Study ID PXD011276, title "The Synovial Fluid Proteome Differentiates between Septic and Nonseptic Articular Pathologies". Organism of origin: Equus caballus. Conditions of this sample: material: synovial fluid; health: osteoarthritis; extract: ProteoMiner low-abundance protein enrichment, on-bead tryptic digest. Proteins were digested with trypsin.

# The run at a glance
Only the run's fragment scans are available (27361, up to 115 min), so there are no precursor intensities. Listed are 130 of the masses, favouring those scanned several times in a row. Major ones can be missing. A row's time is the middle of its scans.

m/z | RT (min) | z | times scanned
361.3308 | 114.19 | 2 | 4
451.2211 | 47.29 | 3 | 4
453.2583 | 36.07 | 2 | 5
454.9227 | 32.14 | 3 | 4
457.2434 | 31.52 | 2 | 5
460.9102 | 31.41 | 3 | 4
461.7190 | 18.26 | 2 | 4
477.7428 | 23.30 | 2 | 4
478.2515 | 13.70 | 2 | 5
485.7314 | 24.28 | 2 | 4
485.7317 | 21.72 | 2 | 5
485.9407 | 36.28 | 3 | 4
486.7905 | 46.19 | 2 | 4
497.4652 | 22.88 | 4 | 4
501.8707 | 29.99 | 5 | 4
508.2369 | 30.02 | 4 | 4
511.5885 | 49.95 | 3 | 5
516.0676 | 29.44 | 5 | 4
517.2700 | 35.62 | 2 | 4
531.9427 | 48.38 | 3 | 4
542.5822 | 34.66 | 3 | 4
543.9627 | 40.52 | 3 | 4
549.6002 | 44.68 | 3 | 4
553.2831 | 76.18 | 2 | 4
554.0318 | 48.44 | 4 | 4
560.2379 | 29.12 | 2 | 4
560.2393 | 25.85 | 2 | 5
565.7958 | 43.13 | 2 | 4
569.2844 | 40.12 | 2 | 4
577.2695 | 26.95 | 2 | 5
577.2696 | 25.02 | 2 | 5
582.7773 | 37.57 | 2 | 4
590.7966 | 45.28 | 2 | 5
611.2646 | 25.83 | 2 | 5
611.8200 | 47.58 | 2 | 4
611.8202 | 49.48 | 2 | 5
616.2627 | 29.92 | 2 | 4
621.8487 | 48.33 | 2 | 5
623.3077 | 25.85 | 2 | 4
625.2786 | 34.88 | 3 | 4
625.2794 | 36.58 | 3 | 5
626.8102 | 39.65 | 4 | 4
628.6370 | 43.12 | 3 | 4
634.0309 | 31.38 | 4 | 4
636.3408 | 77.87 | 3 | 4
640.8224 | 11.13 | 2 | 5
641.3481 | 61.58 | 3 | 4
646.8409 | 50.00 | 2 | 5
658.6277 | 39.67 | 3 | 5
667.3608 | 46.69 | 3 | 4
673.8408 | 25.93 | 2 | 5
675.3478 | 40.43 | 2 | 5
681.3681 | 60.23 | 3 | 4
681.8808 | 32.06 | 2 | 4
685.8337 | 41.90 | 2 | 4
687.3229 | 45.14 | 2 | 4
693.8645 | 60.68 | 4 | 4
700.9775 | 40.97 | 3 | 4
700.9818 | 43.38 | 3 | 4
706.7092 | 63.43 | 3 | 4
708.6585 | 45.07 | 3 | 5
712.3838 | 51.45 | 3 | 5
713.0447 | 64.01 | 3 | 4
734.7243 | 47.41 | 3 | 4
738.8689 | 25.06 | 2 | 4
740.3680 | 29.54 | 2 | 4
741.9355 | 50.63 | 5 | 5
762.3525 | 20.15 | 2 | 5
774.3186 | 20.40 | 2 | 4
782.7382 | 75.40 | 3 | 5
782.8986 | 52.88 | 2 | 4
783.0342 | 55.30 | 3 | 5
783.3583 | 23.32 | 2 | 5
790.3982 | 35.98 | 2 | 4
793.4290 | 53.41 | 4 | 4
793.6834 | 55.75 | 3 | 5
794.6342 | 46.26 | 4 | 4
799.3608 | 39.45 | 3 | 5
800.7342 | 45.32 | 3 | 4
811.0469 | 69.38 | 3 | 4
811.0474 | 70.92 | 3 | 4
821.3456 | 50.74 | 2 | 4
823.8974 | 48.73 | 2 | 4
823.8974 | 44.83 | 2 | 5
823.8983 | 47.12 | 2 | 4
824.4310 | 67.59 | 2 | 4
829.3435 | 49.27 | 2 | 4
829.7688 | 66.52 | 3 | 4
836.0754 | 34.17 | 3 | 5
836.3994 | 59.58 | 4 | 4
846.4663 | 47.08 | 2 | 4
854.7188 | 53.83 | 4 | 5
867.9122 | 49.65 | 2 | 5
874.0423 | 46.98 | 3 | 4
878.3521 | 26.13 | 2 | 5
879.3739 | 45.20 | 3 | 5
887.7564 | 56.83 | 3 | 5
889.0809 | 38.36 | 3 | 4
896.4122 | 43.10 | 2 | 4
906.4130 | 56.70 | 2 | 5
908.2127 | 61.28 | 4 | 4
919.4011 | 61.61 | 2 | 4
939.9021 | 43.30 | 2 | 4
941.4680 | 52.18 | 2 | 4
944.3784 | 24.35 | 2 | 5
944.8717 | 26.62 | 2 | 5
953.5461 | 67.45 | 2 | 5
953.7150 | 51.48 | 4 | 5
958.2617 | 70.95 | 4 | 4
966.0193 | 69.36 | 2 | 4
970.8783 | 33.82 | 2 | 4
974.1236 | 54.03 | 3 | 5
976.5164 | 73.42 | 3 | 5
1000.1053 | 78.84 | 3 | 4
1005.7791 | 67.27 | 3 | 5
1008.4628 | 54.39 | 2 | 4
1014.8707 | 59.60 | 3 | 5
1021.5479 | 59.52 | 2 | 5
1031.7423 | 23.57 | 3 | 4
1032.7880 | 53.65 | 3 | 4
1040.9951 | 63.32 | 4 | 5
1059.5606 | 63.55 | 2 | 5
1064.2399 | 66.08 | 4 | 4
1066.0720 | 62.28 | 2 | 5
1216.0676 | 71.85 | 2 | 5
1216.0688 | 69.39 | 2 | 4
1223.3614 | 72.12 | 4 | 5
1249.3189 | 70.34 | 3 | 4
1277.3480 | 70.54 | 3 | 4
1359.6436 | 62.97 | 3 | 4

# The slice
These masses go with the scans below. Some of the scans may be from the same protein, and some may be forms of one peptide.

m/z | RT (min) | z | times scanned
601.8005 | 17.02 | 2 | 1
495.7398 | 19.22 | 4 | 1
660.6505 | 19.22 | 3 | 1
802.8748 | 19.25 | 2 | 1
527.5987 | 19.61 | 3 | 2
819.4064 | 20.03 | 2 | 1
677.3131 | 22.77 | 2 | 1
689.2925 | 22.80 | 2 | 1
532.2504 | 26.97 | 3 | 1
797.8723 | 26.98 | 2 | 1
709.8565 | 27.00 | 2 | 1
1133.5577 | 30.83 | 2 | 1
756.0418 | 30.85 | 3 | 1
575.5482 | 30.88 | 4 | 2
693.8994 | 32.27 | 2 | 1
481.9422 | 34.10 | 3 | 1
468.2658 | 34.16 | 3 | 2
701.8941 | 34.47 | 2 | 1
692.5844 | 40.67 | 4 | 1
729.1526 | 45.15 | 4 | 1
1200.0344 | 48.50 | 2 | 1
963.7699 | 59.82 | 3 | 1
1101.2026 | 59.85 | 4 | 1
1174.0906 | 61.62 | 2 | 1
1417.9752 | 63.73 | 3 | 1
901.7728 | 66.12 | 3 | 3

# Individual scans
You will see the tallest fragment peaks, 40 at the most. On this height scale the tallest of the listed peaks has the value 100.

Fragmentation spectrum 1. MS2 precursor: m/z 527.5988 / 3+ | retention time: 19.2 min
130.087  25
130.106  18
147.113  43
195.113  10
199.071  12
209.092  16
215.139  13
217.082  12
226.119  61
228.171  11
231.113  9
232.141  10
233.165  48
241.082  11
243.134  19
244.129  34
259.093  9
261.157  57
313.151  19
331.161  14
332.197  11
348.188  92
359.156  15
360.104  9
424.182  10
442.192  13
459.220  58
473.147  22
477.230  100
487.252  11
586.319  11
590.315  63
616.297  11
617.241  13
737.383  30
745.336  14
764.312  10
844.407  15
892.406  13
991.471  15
Interpretation: VKKDDEEFIESNK
Conf.: 0.99
From: Ceruloplasmin (CP, F6PQ46)
Interpreted peaks: 147.113 y1; 261.157 y2; 348.188 y3; 477.230 y4; 590.315 y5; 737.383 y6; 228.171 b2; 586.319 b5; 844.407 b7; 991.471 b8; 130.087 y1-NH3; 244.129 y2-NH3; 331.161 y3-NH3; 459.220 y4-H2O; 199.071 int(ES-H2O); 215.139 int(IE-CO); 217.082 int(ES); 241.082 int(EE-H2O); 243.134 int(IE); 259.093 int(EE); 359.156 int(KDD); 360.104 int(DDE); 487.252 int(KKDD)

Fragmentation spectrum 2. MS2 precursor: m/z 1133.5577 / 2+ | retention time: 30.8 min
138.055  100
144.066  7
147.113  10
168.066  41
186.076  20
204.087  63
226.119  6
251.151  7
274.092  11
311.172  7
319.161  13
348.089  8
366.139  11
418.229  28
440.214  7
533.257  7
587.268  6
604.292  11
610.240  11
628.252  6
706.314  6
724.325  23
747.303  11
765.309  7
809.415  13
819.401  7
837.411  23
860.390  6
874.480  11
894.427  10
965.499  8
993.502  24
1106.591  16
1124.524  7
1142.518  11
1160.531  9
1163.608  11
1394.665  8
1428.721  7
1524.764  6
Interpretation: KAEEEHLGVLGPQLHADVGDK, carrying an aluminium ion in place of three protons (+23.958 Da) at an undetermined site
Conf.: 0.90
From: Ceruloplasmin (CP, F6PQ46)
Interpreted peaks: 147.113 y1; 319.161 y3; 418.229 y4; 628.252 y6; 765.309 y7; 1160.531 y11; 587.268 b5; 724.325 b6; 837.411 b7; 894.427 b8; 993.502 b9; 1106.591 b10; 1163.608 b11; 610.240 y6-H2O; 747.303 y7-H2O; 860.390 y8-H2O; 1142.518 y11-H2O; 1524.764 y15-H2O; 311.172 b3-H2O; 440.214 b4-H2O; 706.314 b6-H2O; 819.401 b7-H2O; 809.415 a7; 226.119 int(PQ); 251.151 int(HL); 348.089 int(HAD(+23.96))

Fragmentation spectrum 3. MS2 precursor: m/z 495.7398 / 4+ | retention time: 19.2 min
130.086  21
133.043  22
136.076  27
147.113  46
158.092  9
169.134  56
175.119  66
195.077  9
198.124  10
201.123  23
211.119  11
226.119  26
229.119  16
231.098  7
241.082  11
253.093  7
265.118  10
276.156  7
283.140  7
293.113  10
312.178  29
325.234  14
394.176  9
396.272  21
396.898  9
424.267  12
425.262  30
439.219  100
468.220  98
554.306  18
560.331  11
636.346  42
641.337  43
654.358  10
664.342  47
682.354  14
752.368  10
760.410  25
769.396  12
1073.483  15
Interpretation: EEARPVPQGSC(+57.02)QSELHR
Conf.: 0.99
From: Insulin-like growth factor-binding protein 4 (IGFBP4, F7B7A1)
Interpreted peaks: 175.119 y1; 312.178 y2; 425.262 y3; 554.306 y4; 641.337 y5; 769.396 y6; 1073.483 y9; 682.354 b6; 158.092 y1-NH3; 752.368 y6-NH3; 241.082 b2-H2O; 468.220 b4-H2O; 283.140 b5-H2O++; 664.342 b6-H2O; 231.098 a2; 654.358 a6; 198.124 int(PQ-CO); 226.119 int(PQ); 424.267 int(ARPV); 133.043 C(cam) immonium

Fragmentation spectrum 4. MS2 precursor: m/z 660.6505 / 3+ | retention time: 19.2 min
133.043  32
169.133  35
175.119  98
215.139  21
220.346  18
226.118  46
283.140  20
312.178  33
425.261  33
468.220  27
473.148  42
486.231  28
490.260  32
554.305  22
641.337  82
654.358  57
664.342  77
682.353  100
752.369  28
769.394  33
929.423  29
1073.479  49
Same neutral mass as scan 3, at another charge and at about the same time. Shared peaks include scan 3's b6, y1, y2, y3, y4, y5, y6 and y9.
Interpretation: EEARPVPQGSC(+57.02)QSELHR
Conf.: 0.99
From: Insulin-like growth factor-binding protein 4 (IGFBP4, F7B7A1)
Interpreted peaks: 175.119 y1; 312.178 y2; 425.261 y3; 554.305 y4; 641.337 y5; 769.394 y6; 929.423 y7; 1073.479 y9; 486.231 b4; 682.353 b6; 752.369 y6-NH3; 468.220 b4-H2O; 283.140 b5-H2O++; 664.342 b6-H2O; 654.358 a6; 226.118 int(PQ); 133.043 C(cam) immonium

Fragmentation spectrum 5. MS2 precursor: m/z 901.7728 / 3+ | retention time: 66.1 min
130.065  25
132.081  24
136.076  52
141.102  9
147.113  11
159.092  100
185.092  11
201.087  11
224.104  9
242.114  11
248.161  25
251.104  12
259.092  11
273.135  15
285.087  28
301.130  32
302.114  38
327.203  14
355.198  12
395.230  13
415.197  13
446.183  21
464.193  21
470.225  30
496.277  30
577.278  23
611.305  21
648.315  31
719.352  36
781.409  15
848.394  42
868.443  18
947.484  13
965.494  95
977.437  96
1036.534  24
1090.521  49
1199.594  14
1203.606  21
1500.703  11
Interpretation: HYYIAAEEIIWDYAPSGIDTFTK
Conf.: 0.99
From: Ceruloplasmin (CP, F6PQ46)
Interpreted peaks: 147.113 y1; 248.161 y2; 395.230 y3; 496.277 y4; 611.305 y5; 781.409 y7; 868.443 y8; 965.494 y9; 1036.534 y10; 1199.594 y11; 1500.703 y13; 301.130 b2; 464.193 b3; 577.278 b4; 648.315 b5; 719.352 b6; 848.394 b7; 977.437 b8; 1090.521 b9; 1203.606 b10; 947.484 y9-H2O; 446.183 b3-H2O; 273.135 a2; 185.092 int(PS); 201.087 int(AE); 224.104 int(PSG-H2O); 242.114 int(PSG); 259.092 int(EE); 302.114 int(WD); 355.198 int(PSGI); 415.197 int(IWD); 470.225 int(PSGID); 136.076 Y immonium; 159.092 W immonium

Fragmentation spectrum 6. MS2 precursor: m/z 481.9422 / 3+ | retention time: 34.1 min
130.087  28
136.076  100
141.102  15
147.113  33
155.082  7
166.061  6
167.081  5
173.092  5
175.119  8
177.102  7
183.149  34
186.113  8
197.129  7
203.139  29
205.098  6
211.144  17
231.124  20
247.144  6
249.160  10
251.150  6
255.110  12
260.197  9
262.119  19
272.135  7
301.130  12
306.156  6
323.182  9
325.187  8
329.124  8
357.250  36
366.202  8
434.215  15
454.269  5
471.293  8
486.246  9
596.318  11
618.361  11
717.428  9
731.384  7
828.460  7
Interpretation: (+57.02)-KHYLQVFNPIK
Conf.: 0.60
Not ruled out: KH(+57.02)YLQVFNPIK (confidence 0.10)
From: Ceruloplasmin (CP, F6PQ46), if the peptide is right
Interpreted peaks, assuming the first: 147.113 y1; 260.197 y2; 357.250 y3; 471.293 y4; 618.361 y5; 717.428 y6; 323.182 b2; 486.246 b3; 130.087 y1-NH3; 454.269 y4-NH3; 828.460 y7-NH3; 306.156 b2-NH3; 183.149 int(PI-CO); 211.144 int(PI); 247.144 int(VF); 262.119 int(FN); 301.130 int(HY); 325.187 int(NPI); 136.076 Y immonium

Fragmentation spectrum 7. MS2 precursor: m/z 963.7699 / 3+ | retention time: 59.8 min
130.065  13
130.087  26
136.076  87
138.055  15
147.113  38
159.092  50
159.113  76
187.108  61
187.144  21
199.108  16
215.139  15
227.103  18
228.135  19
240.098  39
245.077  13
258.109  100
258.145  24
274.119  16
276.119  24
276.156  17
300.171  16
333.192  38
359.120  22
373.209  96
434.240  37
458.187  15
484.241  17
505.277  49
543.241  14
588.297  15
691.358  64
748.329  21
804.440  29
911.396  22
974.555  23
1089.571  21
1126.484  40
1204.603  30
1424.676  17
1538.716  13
Interpretation: SVVDENLSWYLDDNINTYC(+57.02)SQPEK
Conf.: 0.90
From: Ceruloplasmin (CP, F6PQ46)
Interpreted peaks: 147.113 y1; 276.156 y2; 373.209 y3; 588.297 y5; 748.329 y6; 911.396 y7; 1126.484 y9; 187.108 b2; 130.087 y1-NH3; 258.145 y2-H2O; 484.241 y4-NH3; 159.113 a2; 199.108 int(PE-CO); 227.103 int(PE); 228.135 int(NL); 245.077 int(DE); 274.119 int(SW); 359.120 int(DEN); 458.187 int(VDEN); 136.076 Y immonium; 159.092 W immonium

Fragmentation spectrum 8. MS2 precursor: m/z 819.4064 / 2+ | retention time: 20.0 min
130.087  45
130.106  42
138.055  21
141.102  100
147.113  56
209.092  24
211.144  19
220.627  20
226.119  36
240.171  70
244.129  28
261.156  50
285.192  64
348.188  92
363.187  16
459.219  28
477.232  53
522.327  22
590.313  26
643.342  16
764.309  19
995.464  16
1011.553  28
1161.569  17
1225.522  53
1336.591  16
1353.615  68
Relative to scan 1, this peptide measures about 57.02 Da heavier. Recurring here: that scan's y1, y2, y3, y4 and y5. Shifted by that mass: that scan's b2 to 285.192, b5 to 643.342.
Interpretation: (+57.02)-VKKDDEEFIESNK
Conf.: 0.70
Not ruled out: VK(+57.02)KDDEEFIESNK (confidence 0.05)
From: Ceruloplasmin (CP, F6PQ46), if the peptide is right
Interpreted peaks, assuming the first: 147.113 y1; 261.156 y2; 348.188 y3; 477.232 y4; 590.313 y5; 995.464 y8; 1225.522 y10; 1353.615 y11; 285.192 b2; 643.342 b5; 1161.569 b9; 130.087 y1-NH3; 244.129 y2-NH3; 459.219 y4-H2O; 1336.591 y11-NH3

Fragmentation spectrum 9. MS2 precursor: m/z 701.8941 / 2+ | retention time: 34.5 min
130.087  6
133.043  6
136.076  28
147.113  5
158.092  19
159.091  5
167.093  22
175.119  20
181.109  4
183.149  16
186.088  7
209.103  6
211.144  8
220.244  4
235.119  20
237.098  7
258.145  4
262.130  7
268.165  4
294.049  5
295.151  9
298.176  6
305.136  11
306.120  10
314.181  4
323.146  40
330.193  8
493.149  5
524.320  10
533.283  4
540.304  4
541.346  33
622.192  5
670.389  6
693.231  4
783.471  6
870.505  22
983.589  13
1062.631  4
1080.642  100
Interpretation: (+57.02)-GAHPLSIEPIGVR
Conf.: 0.70
From: Ceruloplasmin (CP, F6PQ46), if the peptide is right
Interpreted peaks: 175.119 y1; 541.346 y5; 670.389 y6; 783.471 y7; 870.505 y8; 983.589 y9; 1080.642 y10; 186.088 b2; 323.146 b3; 533.283 b5; 314.181 y3-NH3; 524.320 y5-NH3; 1062.631 y10-H2O; 305.136 b3-H2O; 158.092 a2; 295.151 a3; 181.109 int(AH-CO); 183.149 int(PL-CO); 209.103 int(AH); 211.144 int(PL); 235.119 int(HP); 268.165 int(PIG); 298.176 int(PLS); 540.304 int(PLSIE)

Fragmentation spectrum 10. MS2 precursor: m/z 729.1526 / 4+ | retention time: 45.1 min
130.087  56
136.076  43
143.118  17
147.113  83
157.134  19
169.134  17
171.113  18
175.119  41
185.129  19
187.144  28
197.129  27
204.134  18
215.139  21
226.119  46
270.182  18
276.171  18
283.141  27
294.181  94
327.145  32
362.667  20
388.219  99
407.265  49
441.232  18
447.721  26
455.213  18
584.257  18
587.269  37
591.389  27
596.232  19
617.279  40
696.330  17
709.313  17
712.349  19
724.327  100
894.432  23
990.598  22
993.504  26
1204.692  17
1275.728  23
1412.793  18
Relative to scan 2, this peptide measures about 647.48 Da heavier. Shared peaks include that scan's b5, b6, b8, b9 and y1. Shifted by that mass: scan 2's y6 to 1275.728 (y12 here), y7 to 1412.793 (y13 here).
Interpretation: KAEEEHLGVLGPQLHADVGDKVAIIFK
Conf.: 0.90
From: Ceruloplasmin (CP, F6PQ46)
Interpreted peaks: 147.113 y1; 294.181 y2; 407.265 y3; 204.134 y3++; 591.389 y5; 990.598 y9; 1204.692 y11; 1275.728 y12; 1412.793 y13; 587.269 b5; 724.327 b6; 362.667 b6++; 894.432 b8; 447.721 b8++; 993.504 b9; 130.087 y1-NH3; 276.171 y2-H2O; 696.330 a6; 143.118 int(LG-CO); 157.134 int(AI-CO); 171.113 int(LG); 185.129 int(AI); 226.119 int(PQ); 270.182 int(LGV); 283.141 int(GPQ)

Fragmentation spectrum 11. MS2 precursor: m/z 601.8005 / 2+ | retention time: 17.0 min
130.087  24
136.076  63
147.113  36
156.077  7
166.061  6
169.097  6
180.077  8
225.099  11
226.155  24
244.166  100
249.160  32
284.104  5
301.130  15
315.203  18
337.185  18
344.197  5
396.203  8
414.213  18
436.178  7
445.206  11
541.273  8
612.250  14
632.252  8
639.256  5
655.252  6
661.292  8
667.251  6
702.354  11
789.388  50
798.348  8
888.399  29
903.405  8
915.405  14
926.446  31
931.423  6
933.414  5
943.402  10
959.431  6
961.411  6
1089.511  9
Interpretation: IYHSHIDAPK + a sodium ion in place of a proton (+21.982 Da) (site open)
Conf.: 0.90
From: Ceruloplasmin (CP, F6PQ46)
Interpreted peaks: 147.113 y1; 244.166 y2; 315.203 y3; 702.354 y6; 789.388 y7; 926.446 y8; 1089.511 y9; 414.213 b3; 888.399 b7; 959.431 b8; 130.087 y1-NH3; 226.155 y2-H2O; 396.203 b3-H2O; 249.160 a2; 169.097 int(AP); 225.099 int(HS); 301.130 int(YH); 136.076 Y immonium

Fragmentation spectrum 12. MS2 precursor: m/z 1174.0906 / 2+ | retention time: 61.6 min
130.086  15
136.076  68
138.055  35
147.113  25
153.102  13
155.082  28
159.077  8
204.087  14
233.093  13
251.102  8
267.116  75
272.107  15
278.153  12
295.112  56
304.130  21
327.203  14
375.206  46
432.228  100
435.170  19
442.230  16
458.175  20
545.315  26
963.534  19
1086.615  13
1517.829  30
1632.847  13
Interpretation: MYYSAVDPTKDIFTGLIGPMK
Conf.: 0.99
From: Ceruloplasmin (CP, F6PQ46)
Interpreted peaks: 147.113 y1; 278.153 y2; 375.206 y3; 432.228 y4; 545.315 y5; 963.534 y9; 1517.829 y14; 295.112 b2; 458.175 b3; 130.086 y1-NH3; 267.116 a2; 155.082 int(GP); 159.077 int(SA); 233.093 int(YS-H2O); 251.102 int(YS); 327.203 int(PTK); 442.230 int(DPTK); 136.076 Y immonium

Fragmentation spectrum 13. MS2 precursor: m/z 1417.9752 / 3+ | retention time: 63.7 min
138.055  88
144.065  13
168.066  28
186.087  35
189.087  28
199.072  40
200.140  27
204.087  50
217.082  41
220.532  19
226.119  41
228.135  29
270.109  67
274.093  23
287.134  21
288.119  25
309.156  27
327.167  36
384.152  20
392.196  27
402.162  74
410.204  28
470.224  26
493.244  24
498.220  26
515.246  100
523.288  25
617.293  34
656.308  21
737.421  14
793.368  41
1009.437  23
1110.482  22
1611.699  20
Interpretation: DTANLFPQTTLTLSM(+15.99)QPDTEGTFDVEC(+57.02)LTTDHYTGGMK
Conf.: 0.90
From: Ceruloplasmin (CP, F6PQ46)
Interpreted peaks: 392.196 y4; 493.244 y5; 656.308 y6; 793.368 y7; 1009.437 y9; 1110.482 y10; 1611.699 y14; 217.082 b2; 288.119 b3; 402.162 b4; 515.246 b5; 199.072 b2-H2O; 270.109 b3-H2O; 384.152 b4-H2O; 498.220 b5-NH3; 189.087 a2; 186.087 int(AN); 200.140 int(NL-CO); 226.119 int(PQ); 228.135 int(NL); 287.134 int(TAN); 309.156 int(PQT-H2O); 327.167 int(PQT)

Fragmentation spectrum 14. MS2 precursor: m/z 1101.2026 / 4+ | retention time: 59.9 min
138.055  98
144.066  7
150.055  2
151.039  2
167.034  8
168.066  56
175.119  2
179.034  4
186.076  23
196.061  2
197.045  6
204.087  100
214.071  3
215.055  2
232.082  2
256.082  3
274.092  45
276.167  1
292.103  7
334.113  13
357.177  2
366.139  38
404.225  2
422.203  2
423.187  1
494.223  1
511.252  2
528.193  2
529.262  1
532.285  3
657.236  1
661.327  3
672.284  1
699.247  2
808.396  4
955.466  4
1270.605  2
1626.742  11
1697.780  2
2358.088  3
Interpretation: no peptide assigned

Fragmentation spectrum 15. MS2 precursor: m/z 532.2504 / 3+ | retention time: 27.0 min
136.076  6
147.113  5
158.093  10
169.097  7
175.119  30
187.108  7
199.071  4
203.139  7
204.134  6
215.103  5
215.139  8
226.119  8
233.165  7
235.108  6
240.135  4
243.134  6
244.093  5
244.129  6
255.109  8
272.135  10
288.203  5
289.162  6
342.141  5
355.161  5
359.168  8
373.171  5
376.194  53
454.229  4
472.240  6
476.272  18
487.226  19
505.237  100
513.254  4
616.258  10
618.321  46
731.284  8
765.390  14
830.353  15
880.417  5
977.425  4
Interpretation: VDKENEDFLESNR
Conf.: 0.99
From: Ceruloplasmin (CP, F6PQ46)
Interpreted peaks: 175.119 y1; 289.162 y2; 376.194 y3; 505.237 y4; 618.321 y5; 765.390 y6; 880.417 y7; 215.103 b2; 472.240 b4; 830.353 b7; 977.425 b8; 158.093 y1-NH3; 272.135 y2-NH3; 359.168 y3-NH3; 487.226 y4-H2O; 454.229 b4-H2O; 187.108 a2; 215.139 int(LE-CO); 243.134 int(LE); 244.093 int(EN); 244.129 int(DK); 355.161 int(DKE-H2O); 373.171 int(DKE)

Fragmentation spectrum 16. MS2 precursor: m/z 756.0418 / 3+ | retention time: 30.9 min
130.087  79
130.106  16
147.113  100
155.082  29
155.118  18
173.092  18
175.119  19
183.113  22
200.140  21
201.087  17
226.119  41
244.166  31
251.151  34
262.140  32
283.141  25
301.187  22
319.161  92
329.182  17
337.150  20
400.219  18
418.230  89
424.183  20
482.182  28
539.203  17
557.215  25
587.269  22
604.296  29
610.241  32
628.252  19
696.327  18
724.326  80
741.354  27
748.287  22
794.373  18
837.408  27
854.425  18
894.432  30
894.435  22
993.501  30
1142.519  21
The same neutral mass as scan 2, at another charge and at about the same time. Recurring here: scan 2's b6, b7, b8, b9, y1, y3, y4 and y6.
Interpretation: KAEEEHLGVLGPQLHADVGDK + an aluminium ion in place of three protons (+23.958 Da) (site open)
Conf.: 0.90
From: Ceruloplasmin (CP, F6PQ46)
Interpreted peaks: 147.113 y1; 262.140 y2; 319.161 y3; 418.230 y4; 557.215 y5; 628.252 y6; 200.140 b2; 329.182 b3; 587.269 b5; 724.326 b6; 837.408 b7; 894.432 b8; 993.501 b9; 130.087 y1-NH3; 400.219 y4-H2O; 539.203 y5-H2O; 610.241 y6-H2O; 748.287 y7-NH3; 1142.519 y11-H2O; 183.113 b2-NH3; 301.187 a3; 696.327 a6; 155.082 int(GP); 173.092 int(AE-CO); 201.087 int(AE); 226.119 int(PQ); 251.151 int(HL); 283.141 int(GPQ)

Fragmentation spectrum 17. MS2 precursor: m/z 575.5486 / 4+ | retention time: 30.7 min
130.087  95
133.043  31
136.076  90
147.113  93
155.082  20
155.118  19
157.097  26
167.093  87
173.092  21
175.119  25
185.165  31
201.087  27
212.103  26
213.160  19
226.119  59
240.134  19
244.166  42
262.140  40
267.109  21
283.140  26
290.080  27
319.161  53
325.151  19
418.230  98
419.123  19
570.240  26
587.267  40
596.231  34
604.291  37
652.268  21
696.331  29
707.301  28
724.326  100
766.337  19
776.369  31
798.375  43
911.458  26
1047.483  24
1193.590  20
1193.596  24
Against scan 16, the neutral mass is about 33.06 Da heavier. Recurring here: scan 16's b5, b6, y1, y2, y3 and y4.
Interpretation: KAEEEHLGVLGPQLH(+57.02)ADVGDK
Conf.: 0.90
From: Ceruloplasmin (CP, F6PQ46)
Interpreted peaks: 147.113 y1; 262.140 y2; 319.161 y3; 418.230 y4; 604.291 y6; 798.375 y7; 911.458 y8; 1193.590 y11; 587.267 b5; 724.326 b6; 130.087 y1-NH3; 570.240 b5-NH3; 707.301 b6-NH3; 696.331 a6; 155.082 int(GP); 157.097 int(GV); 173.092 int(AE-CO); 185.165 int(VL-CO); 201.087 int(AE); 213.160 int(VL); 226.119 int(PQ); 267.109 int(EH); 283.140 int(GPQ)

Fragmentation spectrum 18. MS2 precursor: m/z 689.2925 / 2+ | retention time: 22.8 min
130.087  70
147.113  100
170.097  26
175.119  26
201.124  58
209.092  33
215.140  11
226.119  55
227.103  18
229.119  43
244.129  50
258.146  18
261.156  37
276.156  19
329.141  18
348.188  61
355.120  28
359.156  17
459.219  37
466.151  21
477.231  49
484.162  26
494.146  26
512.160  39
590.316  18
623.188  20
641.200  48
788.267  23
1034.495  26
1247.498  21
Against scan 1, the neutral mass is about 203.20 Da lighter. The peaks in common include scan 1's y1, y2, y3, y4 and y5. Moved by the same mass: that scan's b7 to 641.200 (b5 here), b8 to 788.267 (b6 here).
Interpretation: KDDEEFIESNK, carrying an aluminium ion in place of three protons (+23.958 Da) at an undetermined site
Conf.: 0.90
From: Ceruloplasmin (CP, F6PQ46)
Interpreted peaks: 147.113 y1; 261.156 y2; 348.188 y3; 477.231 y4; 590.316 y5; 244.129 b2; 359.156 b3; 512.160 b4; 641.200 b5; 788.267 b6; 130.087 y1-NH3; 459.219 y4-H2O; 226.119 b2-H2O; 227.103 b2-NH3; 494.146 b4-H2O; 623.188 b5-H2O; 484.162 a4

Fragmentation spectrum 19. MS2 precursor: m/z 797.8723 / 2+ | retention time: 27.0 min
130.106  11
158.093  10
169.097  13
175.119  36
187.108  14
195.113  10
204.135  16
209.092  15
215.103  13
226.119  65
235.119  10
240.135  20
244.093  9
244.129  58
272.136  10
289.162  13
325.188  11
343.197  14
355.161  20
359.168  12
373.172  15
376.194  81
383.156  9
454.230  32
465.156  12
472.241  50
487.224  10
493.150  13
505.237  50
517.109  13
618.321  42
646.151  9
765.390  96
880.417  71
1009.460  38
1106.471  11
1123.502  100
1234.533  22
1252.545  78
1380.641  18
Same neutral mass as scan 15, in a different charge state and at about the same time. The peaks in common include scan 15's b4, y1, y2, y3, y4, y5, y6 and y7.
Interpretation: VDKENEDFLESNR
Conf.: 0.99
From: Ceruloplasmin (CP, F6PQ46)
Interpreted peaks: 175.119 y1; 289.162 y2; 376.194 y3; 505.237 y4; 618.321 y5; 765.390 y6; 880.417 y7; 1009.460 y8; 1123.502 y9; 1252.545 y10; 1380.641 y11; 215.103 b2; 343.197 b3; 472.241 b4; 158.093 y1-NH3; 272.136 y2-NH3; 359.168 y3-NH3; 487.224 y4-H2O; 1106.471 y9-NH3; 1234.533 y10-H2O; 325.188 b3-H2O; 454.230 b4-H2O; 187.108 a2; 244.093 int(EN); 244.129 int(DK); 355.161 int(DKE-H2O); 373.172 int(DKE)

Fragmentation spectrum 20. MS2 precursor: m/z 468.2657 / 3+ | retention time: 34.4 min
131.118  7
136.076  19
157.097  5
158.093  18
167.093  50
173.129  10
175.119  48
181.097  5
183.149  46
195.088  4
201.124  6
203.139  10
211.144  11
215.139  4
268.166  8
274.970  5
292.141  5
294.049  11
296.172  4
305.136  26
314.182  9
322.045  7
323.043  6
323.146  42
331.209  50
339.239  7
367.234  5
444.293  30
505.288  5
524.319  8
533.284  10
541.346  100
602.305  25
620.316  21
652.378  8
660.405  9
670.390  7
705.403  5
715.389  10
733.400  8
Interpretation: (+57.02)-GAHPLSIEPIGVR
Conf.: 0.55
Not ruled out: GAH(+57.02)PLSIEPIGVR (confidence 0.15)
From: Ceruloplasmin (CP, F6PQ46), if the peptide is right
Interpreted peaks, assuming the first: 175.119 y1; 331.209 y3; 444.293 y4; 541.346 y5; 670.390 y6; 323.146 b3; 533.284 b5; 620.316 b6; 733.400 b7; 314.182 y3-NH3; 524.319 y5-NH3; 652.378 y6-H2O; 305.136 b3-H2O; 602.305 b6-H2O; 715.389 b7-H2O; 158.093 a2; 505.288 a5; 705.403 a7; 157.097 int(GV); 173.129 int(LS-CO); 183.149 int(PL-CO); 201.124 int(LS); 211.144 int(PL); 268.166 int(PIG); 367.234 int(PIGV)

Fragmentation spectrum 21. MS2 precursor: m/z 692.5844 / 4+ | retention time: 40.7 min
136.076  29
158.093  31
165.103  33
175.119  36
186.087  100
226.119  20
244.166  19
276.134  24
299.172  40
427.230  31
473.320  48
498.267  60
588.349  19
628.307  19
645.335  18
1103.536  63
Interpretation: (+57.02)-AGLQAFFQVQDC(+57.02)NKPSSEDDIRGK
Conf.: 0.40
From: Ceruloplasmin (CP, F6PQ46), if the peptide is right
Interpreted peaks: 473.320 y4; 588.349 y5; 1103.536 y10; 186.087 b2; 299.172 b3; 427.230 b4; 498.267 b5; 645.335 b6; 628.307 b6-NH3; 158.093 a2; 276.134 int(FQ)

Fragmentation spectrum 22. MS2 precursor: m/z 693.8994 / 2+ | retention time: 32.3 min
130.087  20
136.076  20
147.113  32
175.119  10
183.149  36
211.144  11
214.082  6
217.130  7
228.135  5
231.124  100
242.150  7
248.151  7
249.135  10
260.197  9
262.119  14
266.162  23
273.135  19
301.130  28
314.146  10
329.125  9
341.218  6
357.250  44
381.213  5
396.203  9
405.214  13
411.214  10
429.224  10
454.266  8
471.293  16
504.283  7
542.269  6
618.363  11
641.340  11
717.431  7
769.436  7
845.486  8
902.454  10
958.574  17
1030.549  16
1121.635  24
Interpretation: KHYLQVFNPIK
Conf.: 0.99
From: Ceruloplasmin (CP, F6PQ46)
Interpreted peaks: 147.113 y1; 260.197 y2; 357.250 y3; 471.293 y4; 618.363 y5; 717.431 y6; 845.486 y7; 958.574 y8; 1121.635 y9; 266.162 b2; 429.224 b3; 769.436 b6; 1030.549 b8; 130.087 y1-NH3; 454.266 y4-NH3; 248.151 b2-H2O; 249.135 b2-NH3; 411.214 b3-H2O; 183.149 int(PI-CO); 211.144 int(PI); 228.135 int(QV); 242.150 int(LQ); 262.119 int(FN); 273.135 int(HY-CO); 301.130 int(HY); 341.218 int(LQV); 405.214 int(YLQ); 504.283 int(YLQV); 542.269 int(HYLQ); 136.076 Y immonium

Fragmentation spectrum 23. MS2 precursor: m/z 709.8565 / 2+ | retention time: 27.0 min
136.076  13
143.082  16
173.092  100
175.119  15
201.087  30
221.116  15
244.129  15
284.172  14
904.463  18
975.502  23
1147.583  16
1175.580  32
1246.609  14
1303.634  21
Interpretation: GGPPRPAEAAAAEAGP
Conf.: 0.90
From: HHIP like 2 (HHIPL2, F6TAH8)
Interpreted peaks: 173.092 y2; 244.129 y3; 904.463 b10; 975.502 b11; 1175.580 b13; 1246.609 b14; 1303.634 b15; 1147.583 a13; 143.082 int(AA); 201.087 int(AE)

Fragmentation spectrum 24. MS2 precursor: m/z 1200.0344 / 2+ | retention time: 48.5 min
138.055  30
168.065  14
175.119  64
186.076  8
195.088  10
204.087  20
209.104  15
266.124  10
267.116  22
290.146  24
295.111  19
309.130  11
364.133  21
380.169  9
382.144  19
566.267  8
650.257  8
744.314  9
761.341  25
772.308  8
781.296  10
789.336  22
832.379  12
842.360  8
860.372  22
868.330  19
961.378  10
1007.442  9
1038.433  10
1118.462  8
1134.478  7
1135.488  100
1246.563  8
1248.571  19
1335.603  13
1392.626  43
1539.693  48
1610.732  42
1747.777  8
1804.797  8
Interpretation: MYSVNGHAFGSLPGLSMC(+57.02)AEDR
Conf.: 0.99
From: Ceruloplasmin (CP, F6PQ46)
Interpreted peaks: 175.119 y1; 290.146 y2; 650.257 y5; 781.296 y6; 868.330 y7; 1038.433 y9; 1135.488 y10; 1248.571 y11; 1335.603 y12; 1392.626 y13; 1539.693 y14; 1610.732 y15; 1747.777 y16; 1804.797 y17; 295.111 b2; 382.144 b3; 789.336 b7; 860.372 b8; 1007.442 b9; 1118.462 y10-NH3; 761.341 y14-H2O++; 364.133 b3-H2O; 772.308 b7-NH3; 842.360 b8-H2O; 1246.563 b12-H2O; 267.116 a2; 832.379 a8; 195.088 int(GH); 209.104 int(HA); 266.124 int(GHA); 309.130 int(NGH); 380.169 int(NGHA)

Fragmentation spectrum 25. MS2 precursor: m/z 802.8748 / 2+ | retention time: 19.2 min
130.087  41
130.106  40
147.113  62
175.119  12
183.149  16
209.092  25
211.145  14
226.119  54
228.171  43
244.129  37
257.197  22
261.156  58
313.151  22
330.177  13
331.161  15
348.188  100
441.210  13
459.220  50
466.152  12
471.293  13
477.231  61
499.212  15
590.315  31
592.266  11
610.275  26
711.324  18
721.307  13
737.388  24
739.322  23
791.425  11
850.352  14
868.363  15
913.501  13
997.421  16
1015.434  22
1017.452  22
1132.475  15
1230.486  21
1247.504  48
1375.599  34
Compared with scan 1, the neutral mass is about 23.96 Da heavier. Recurring here: scan 1's b2, y1, y2, y3, y4, y5 and y6. Moved by the same mass: scan 1's b5 to 610.275, b7 to 868.363, b8 to 1015.434.
Interpretation: VKKDDEEFIESNK with an aluminium ion in place of three protons (+23.958 Da) (unlocalised)
Conf.: 0.90
From: Ceruloplasmin (CP, F6PQ46)
Interpreted peaks: 147.113 y1; 261.156 y2; 348.188 y3; 477.231 y4; 590.315 y5; 737.388 y6; 228.171 b2; 471.293 b4; 610.275 b5; 739.322 b6; 868.363 b7; 1015.434 b8; 130.087 y1-NH3; 244.129 y2-NH3; 330.177 y3-H2O; 331.161 y3-NH3; 459.220 y4-H2O; 211.145 b2-NH3; 592.266 b5-H2O; 721.307 b6-H2O; 850.352 b7-H2O; 997.421 b8-H2O; 499.212 b8-H2O++; 711.324 a6; 257.197 int(KK)

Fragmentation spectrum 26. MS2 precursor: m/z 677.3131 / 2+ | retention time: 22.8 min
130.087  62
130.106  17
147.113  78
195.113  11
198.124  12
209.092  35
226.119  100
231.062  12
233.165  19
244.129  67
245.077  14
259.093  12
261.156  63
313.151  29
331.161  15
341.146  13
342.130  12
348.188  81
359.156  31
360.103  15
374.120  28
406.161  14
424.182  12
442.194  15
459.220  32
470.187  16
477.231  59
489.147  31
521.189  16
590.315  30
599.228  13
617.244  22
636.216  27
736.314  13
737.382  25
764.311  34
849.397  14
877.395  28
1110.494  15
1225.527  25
Against scan 18, this peptide measures about 23.96 Da lighter. Recurring here: that scan's b2, b3, y1, y2, y3, y4 and y5. Shifted by that mass: scan 18's b5 to 617.244, b6 to 764.311.
Interpretation: KDDEEFIESNK
Conf.: 0.99
From: Ceruloplasmin (CP, F6PQ46)
Interpreted peaks: 147.113 y1; 261.156 y2; 348.188 y3; 477.231 y4; 590.315 y5; 737.382 y6; 1110.494 y9; 1225.527 y10; 244.129 b2; 359.156 b3; 617.244 b5; 764.311 b6; 877.395 b7; 130.087 y1-NH3; 459.220 y4-H2O; 849.397 y7-NH3; 226.119 b2-H2O; 341.146 b3-H2O; 342.130 b3-NH3; 470.187 b4-H2O; 599.228 b5-H2O; 331.161 a3; 736.314 a6; 231.062 int(DD); 245.077 int(DE); 259.093 int(EE); 360.103 int(DDE); 374.120 int(DEE); 406.161 int(EEF); 489.147 int(DDEE); 521.189 int(DEEF)

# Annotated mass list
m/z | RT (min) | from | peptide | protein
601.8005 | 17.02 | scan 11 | IYHSHIDAPK, carrying a sodium ion in place of a proton (+21.982 Da) at an undetermined site | Ceruloplasmin (F6PQ46)
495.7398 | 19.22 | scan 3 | EEARPVPQGSC(+57.02)QSELHR | IGFBP4
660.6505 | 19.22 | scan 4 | EEARPVPQGSC(+57.02)QSELHR | IGFBP4
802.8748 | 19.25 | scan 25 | VKKDDEEFIESNK with an aluminium ion in place of three protons (+23.958 Da); the site is not settled | Ceruloplasmin (F6PQ46)
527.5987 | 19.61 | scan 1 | VKKDDEEFIESNK | Ceruloplasmin (F6PQ46)
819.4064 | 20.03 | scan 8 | (+57.02)-VKKDDEEFIESNK (uncertain) | Ceruloplasmin (F6PQ46), if the peptide is right
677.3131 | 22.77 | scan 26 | KDDEEFIESNK | Ceruloplasmin (F6PQ46)
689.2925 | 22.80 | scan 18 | KDDEEFIESNK, carrying an aluminium ion in place of three protons (+23.958 Da) at an undetermined site | Ceruloplasmin (F6PQ46)
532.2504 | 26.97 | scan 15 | VDKENEDFLESNR | Ceruloplasmin (F6PQ46)
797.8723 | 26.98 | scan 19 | VDKENEDFLESNR | Ceruloplasmin (F6PQ46)
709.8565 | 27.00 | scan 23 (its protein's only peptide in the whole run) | GGPPRPAEAAAAEAGP | HHIPL2 (rests on one peptide)
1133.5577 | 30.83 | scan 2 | KAEEEHLGVLGPQLHADVGDK and an aluminium ion in place of three protons (+23.958 Da), position not fixed by the fragments | Ceruloplasmin (F6PQ46)
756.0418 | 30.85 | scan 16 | KAEEEHLGVLGPQLHADVGDK with an aluminium ion in place of three protons (+23.958 Da); the site is not settled | Ceruloplasmin (F6PQ46)
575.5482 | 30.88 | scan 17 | KAEEEHLGVLGPQLH(+57.02)ADVGDK | Ceruloplasmin (F6PQ46)
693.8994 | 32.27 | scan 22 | KHYLQVFNPIK | Ceruloplasmin (F6PQ46)
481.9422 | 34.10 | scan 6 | (+57.02)-KHYLQVFNPIK (uncertain) | Ceruloplasmin (F6PQ46), if the peptide is right
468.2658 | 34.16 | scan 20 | (+57.02)-GAHPLSIEPIGVR (uncertain) | Ceruloplasmin (F6PQ46), if the peptide is right
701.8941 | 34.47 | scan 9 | (+57.02)-GAHPLSIEPIGVR (uncertain) | Ceruloplasmin (F6PQ46), if the peptide is right
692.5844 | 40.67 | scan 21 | (+57.02)-AGLQAFFQVQDC(+57.02)NKPSSEDDIRGK (only a guess) | Ceruloplasmin (F6PQ46), if the peptide is right
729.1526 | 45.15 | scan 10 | KAEEEHLGVLGPQLHADVGDKVAIIFK | Ceruloplasmin (F6PQ46)
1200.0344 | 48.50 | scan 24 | MYSVNGHAFGSLPGLSMC(+57.02)AEDR | Ceruloplasmin (F6PQ46)
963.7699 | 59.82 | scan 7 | SVVDENLSWYLDDNINTYC(+57.02)SQPEK | Ceruloplasmin (F6PQ46)
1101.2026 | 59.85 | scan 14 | unknown | -
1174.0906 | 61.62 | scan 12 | MYYSAVDPTKDIFTGLIGPMK | Ceruloplasmin (F6PQ46)
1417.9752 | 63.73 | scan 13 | DTANLFPQTTLTLSM(+15.99)QPDTEGTFDVEC(+57.02)LTTDHYTGGMK | Ceruloplasmin (F6PQ46)
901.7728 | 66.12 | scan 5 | HYYIAAEEIIWDYAPSGIDTFTK | Ceruloplasmin (F6PQ46)

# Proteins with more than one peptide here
- Scans 1, 2, 5, 7, 10, 11, 12, 13, 15, 16, 17, 18, 19, 22, 24, 25 and 26: 12 peptides of Ceruloplasmin (CP, F6PQ46). These scans cover residues 177-186, 221-279, 372-394, 537-557, 672-709, 799-825, 900-910 and 943-955 of its 1066 residues. Scans 6, 8, 9, 20 and 21 may belong here too.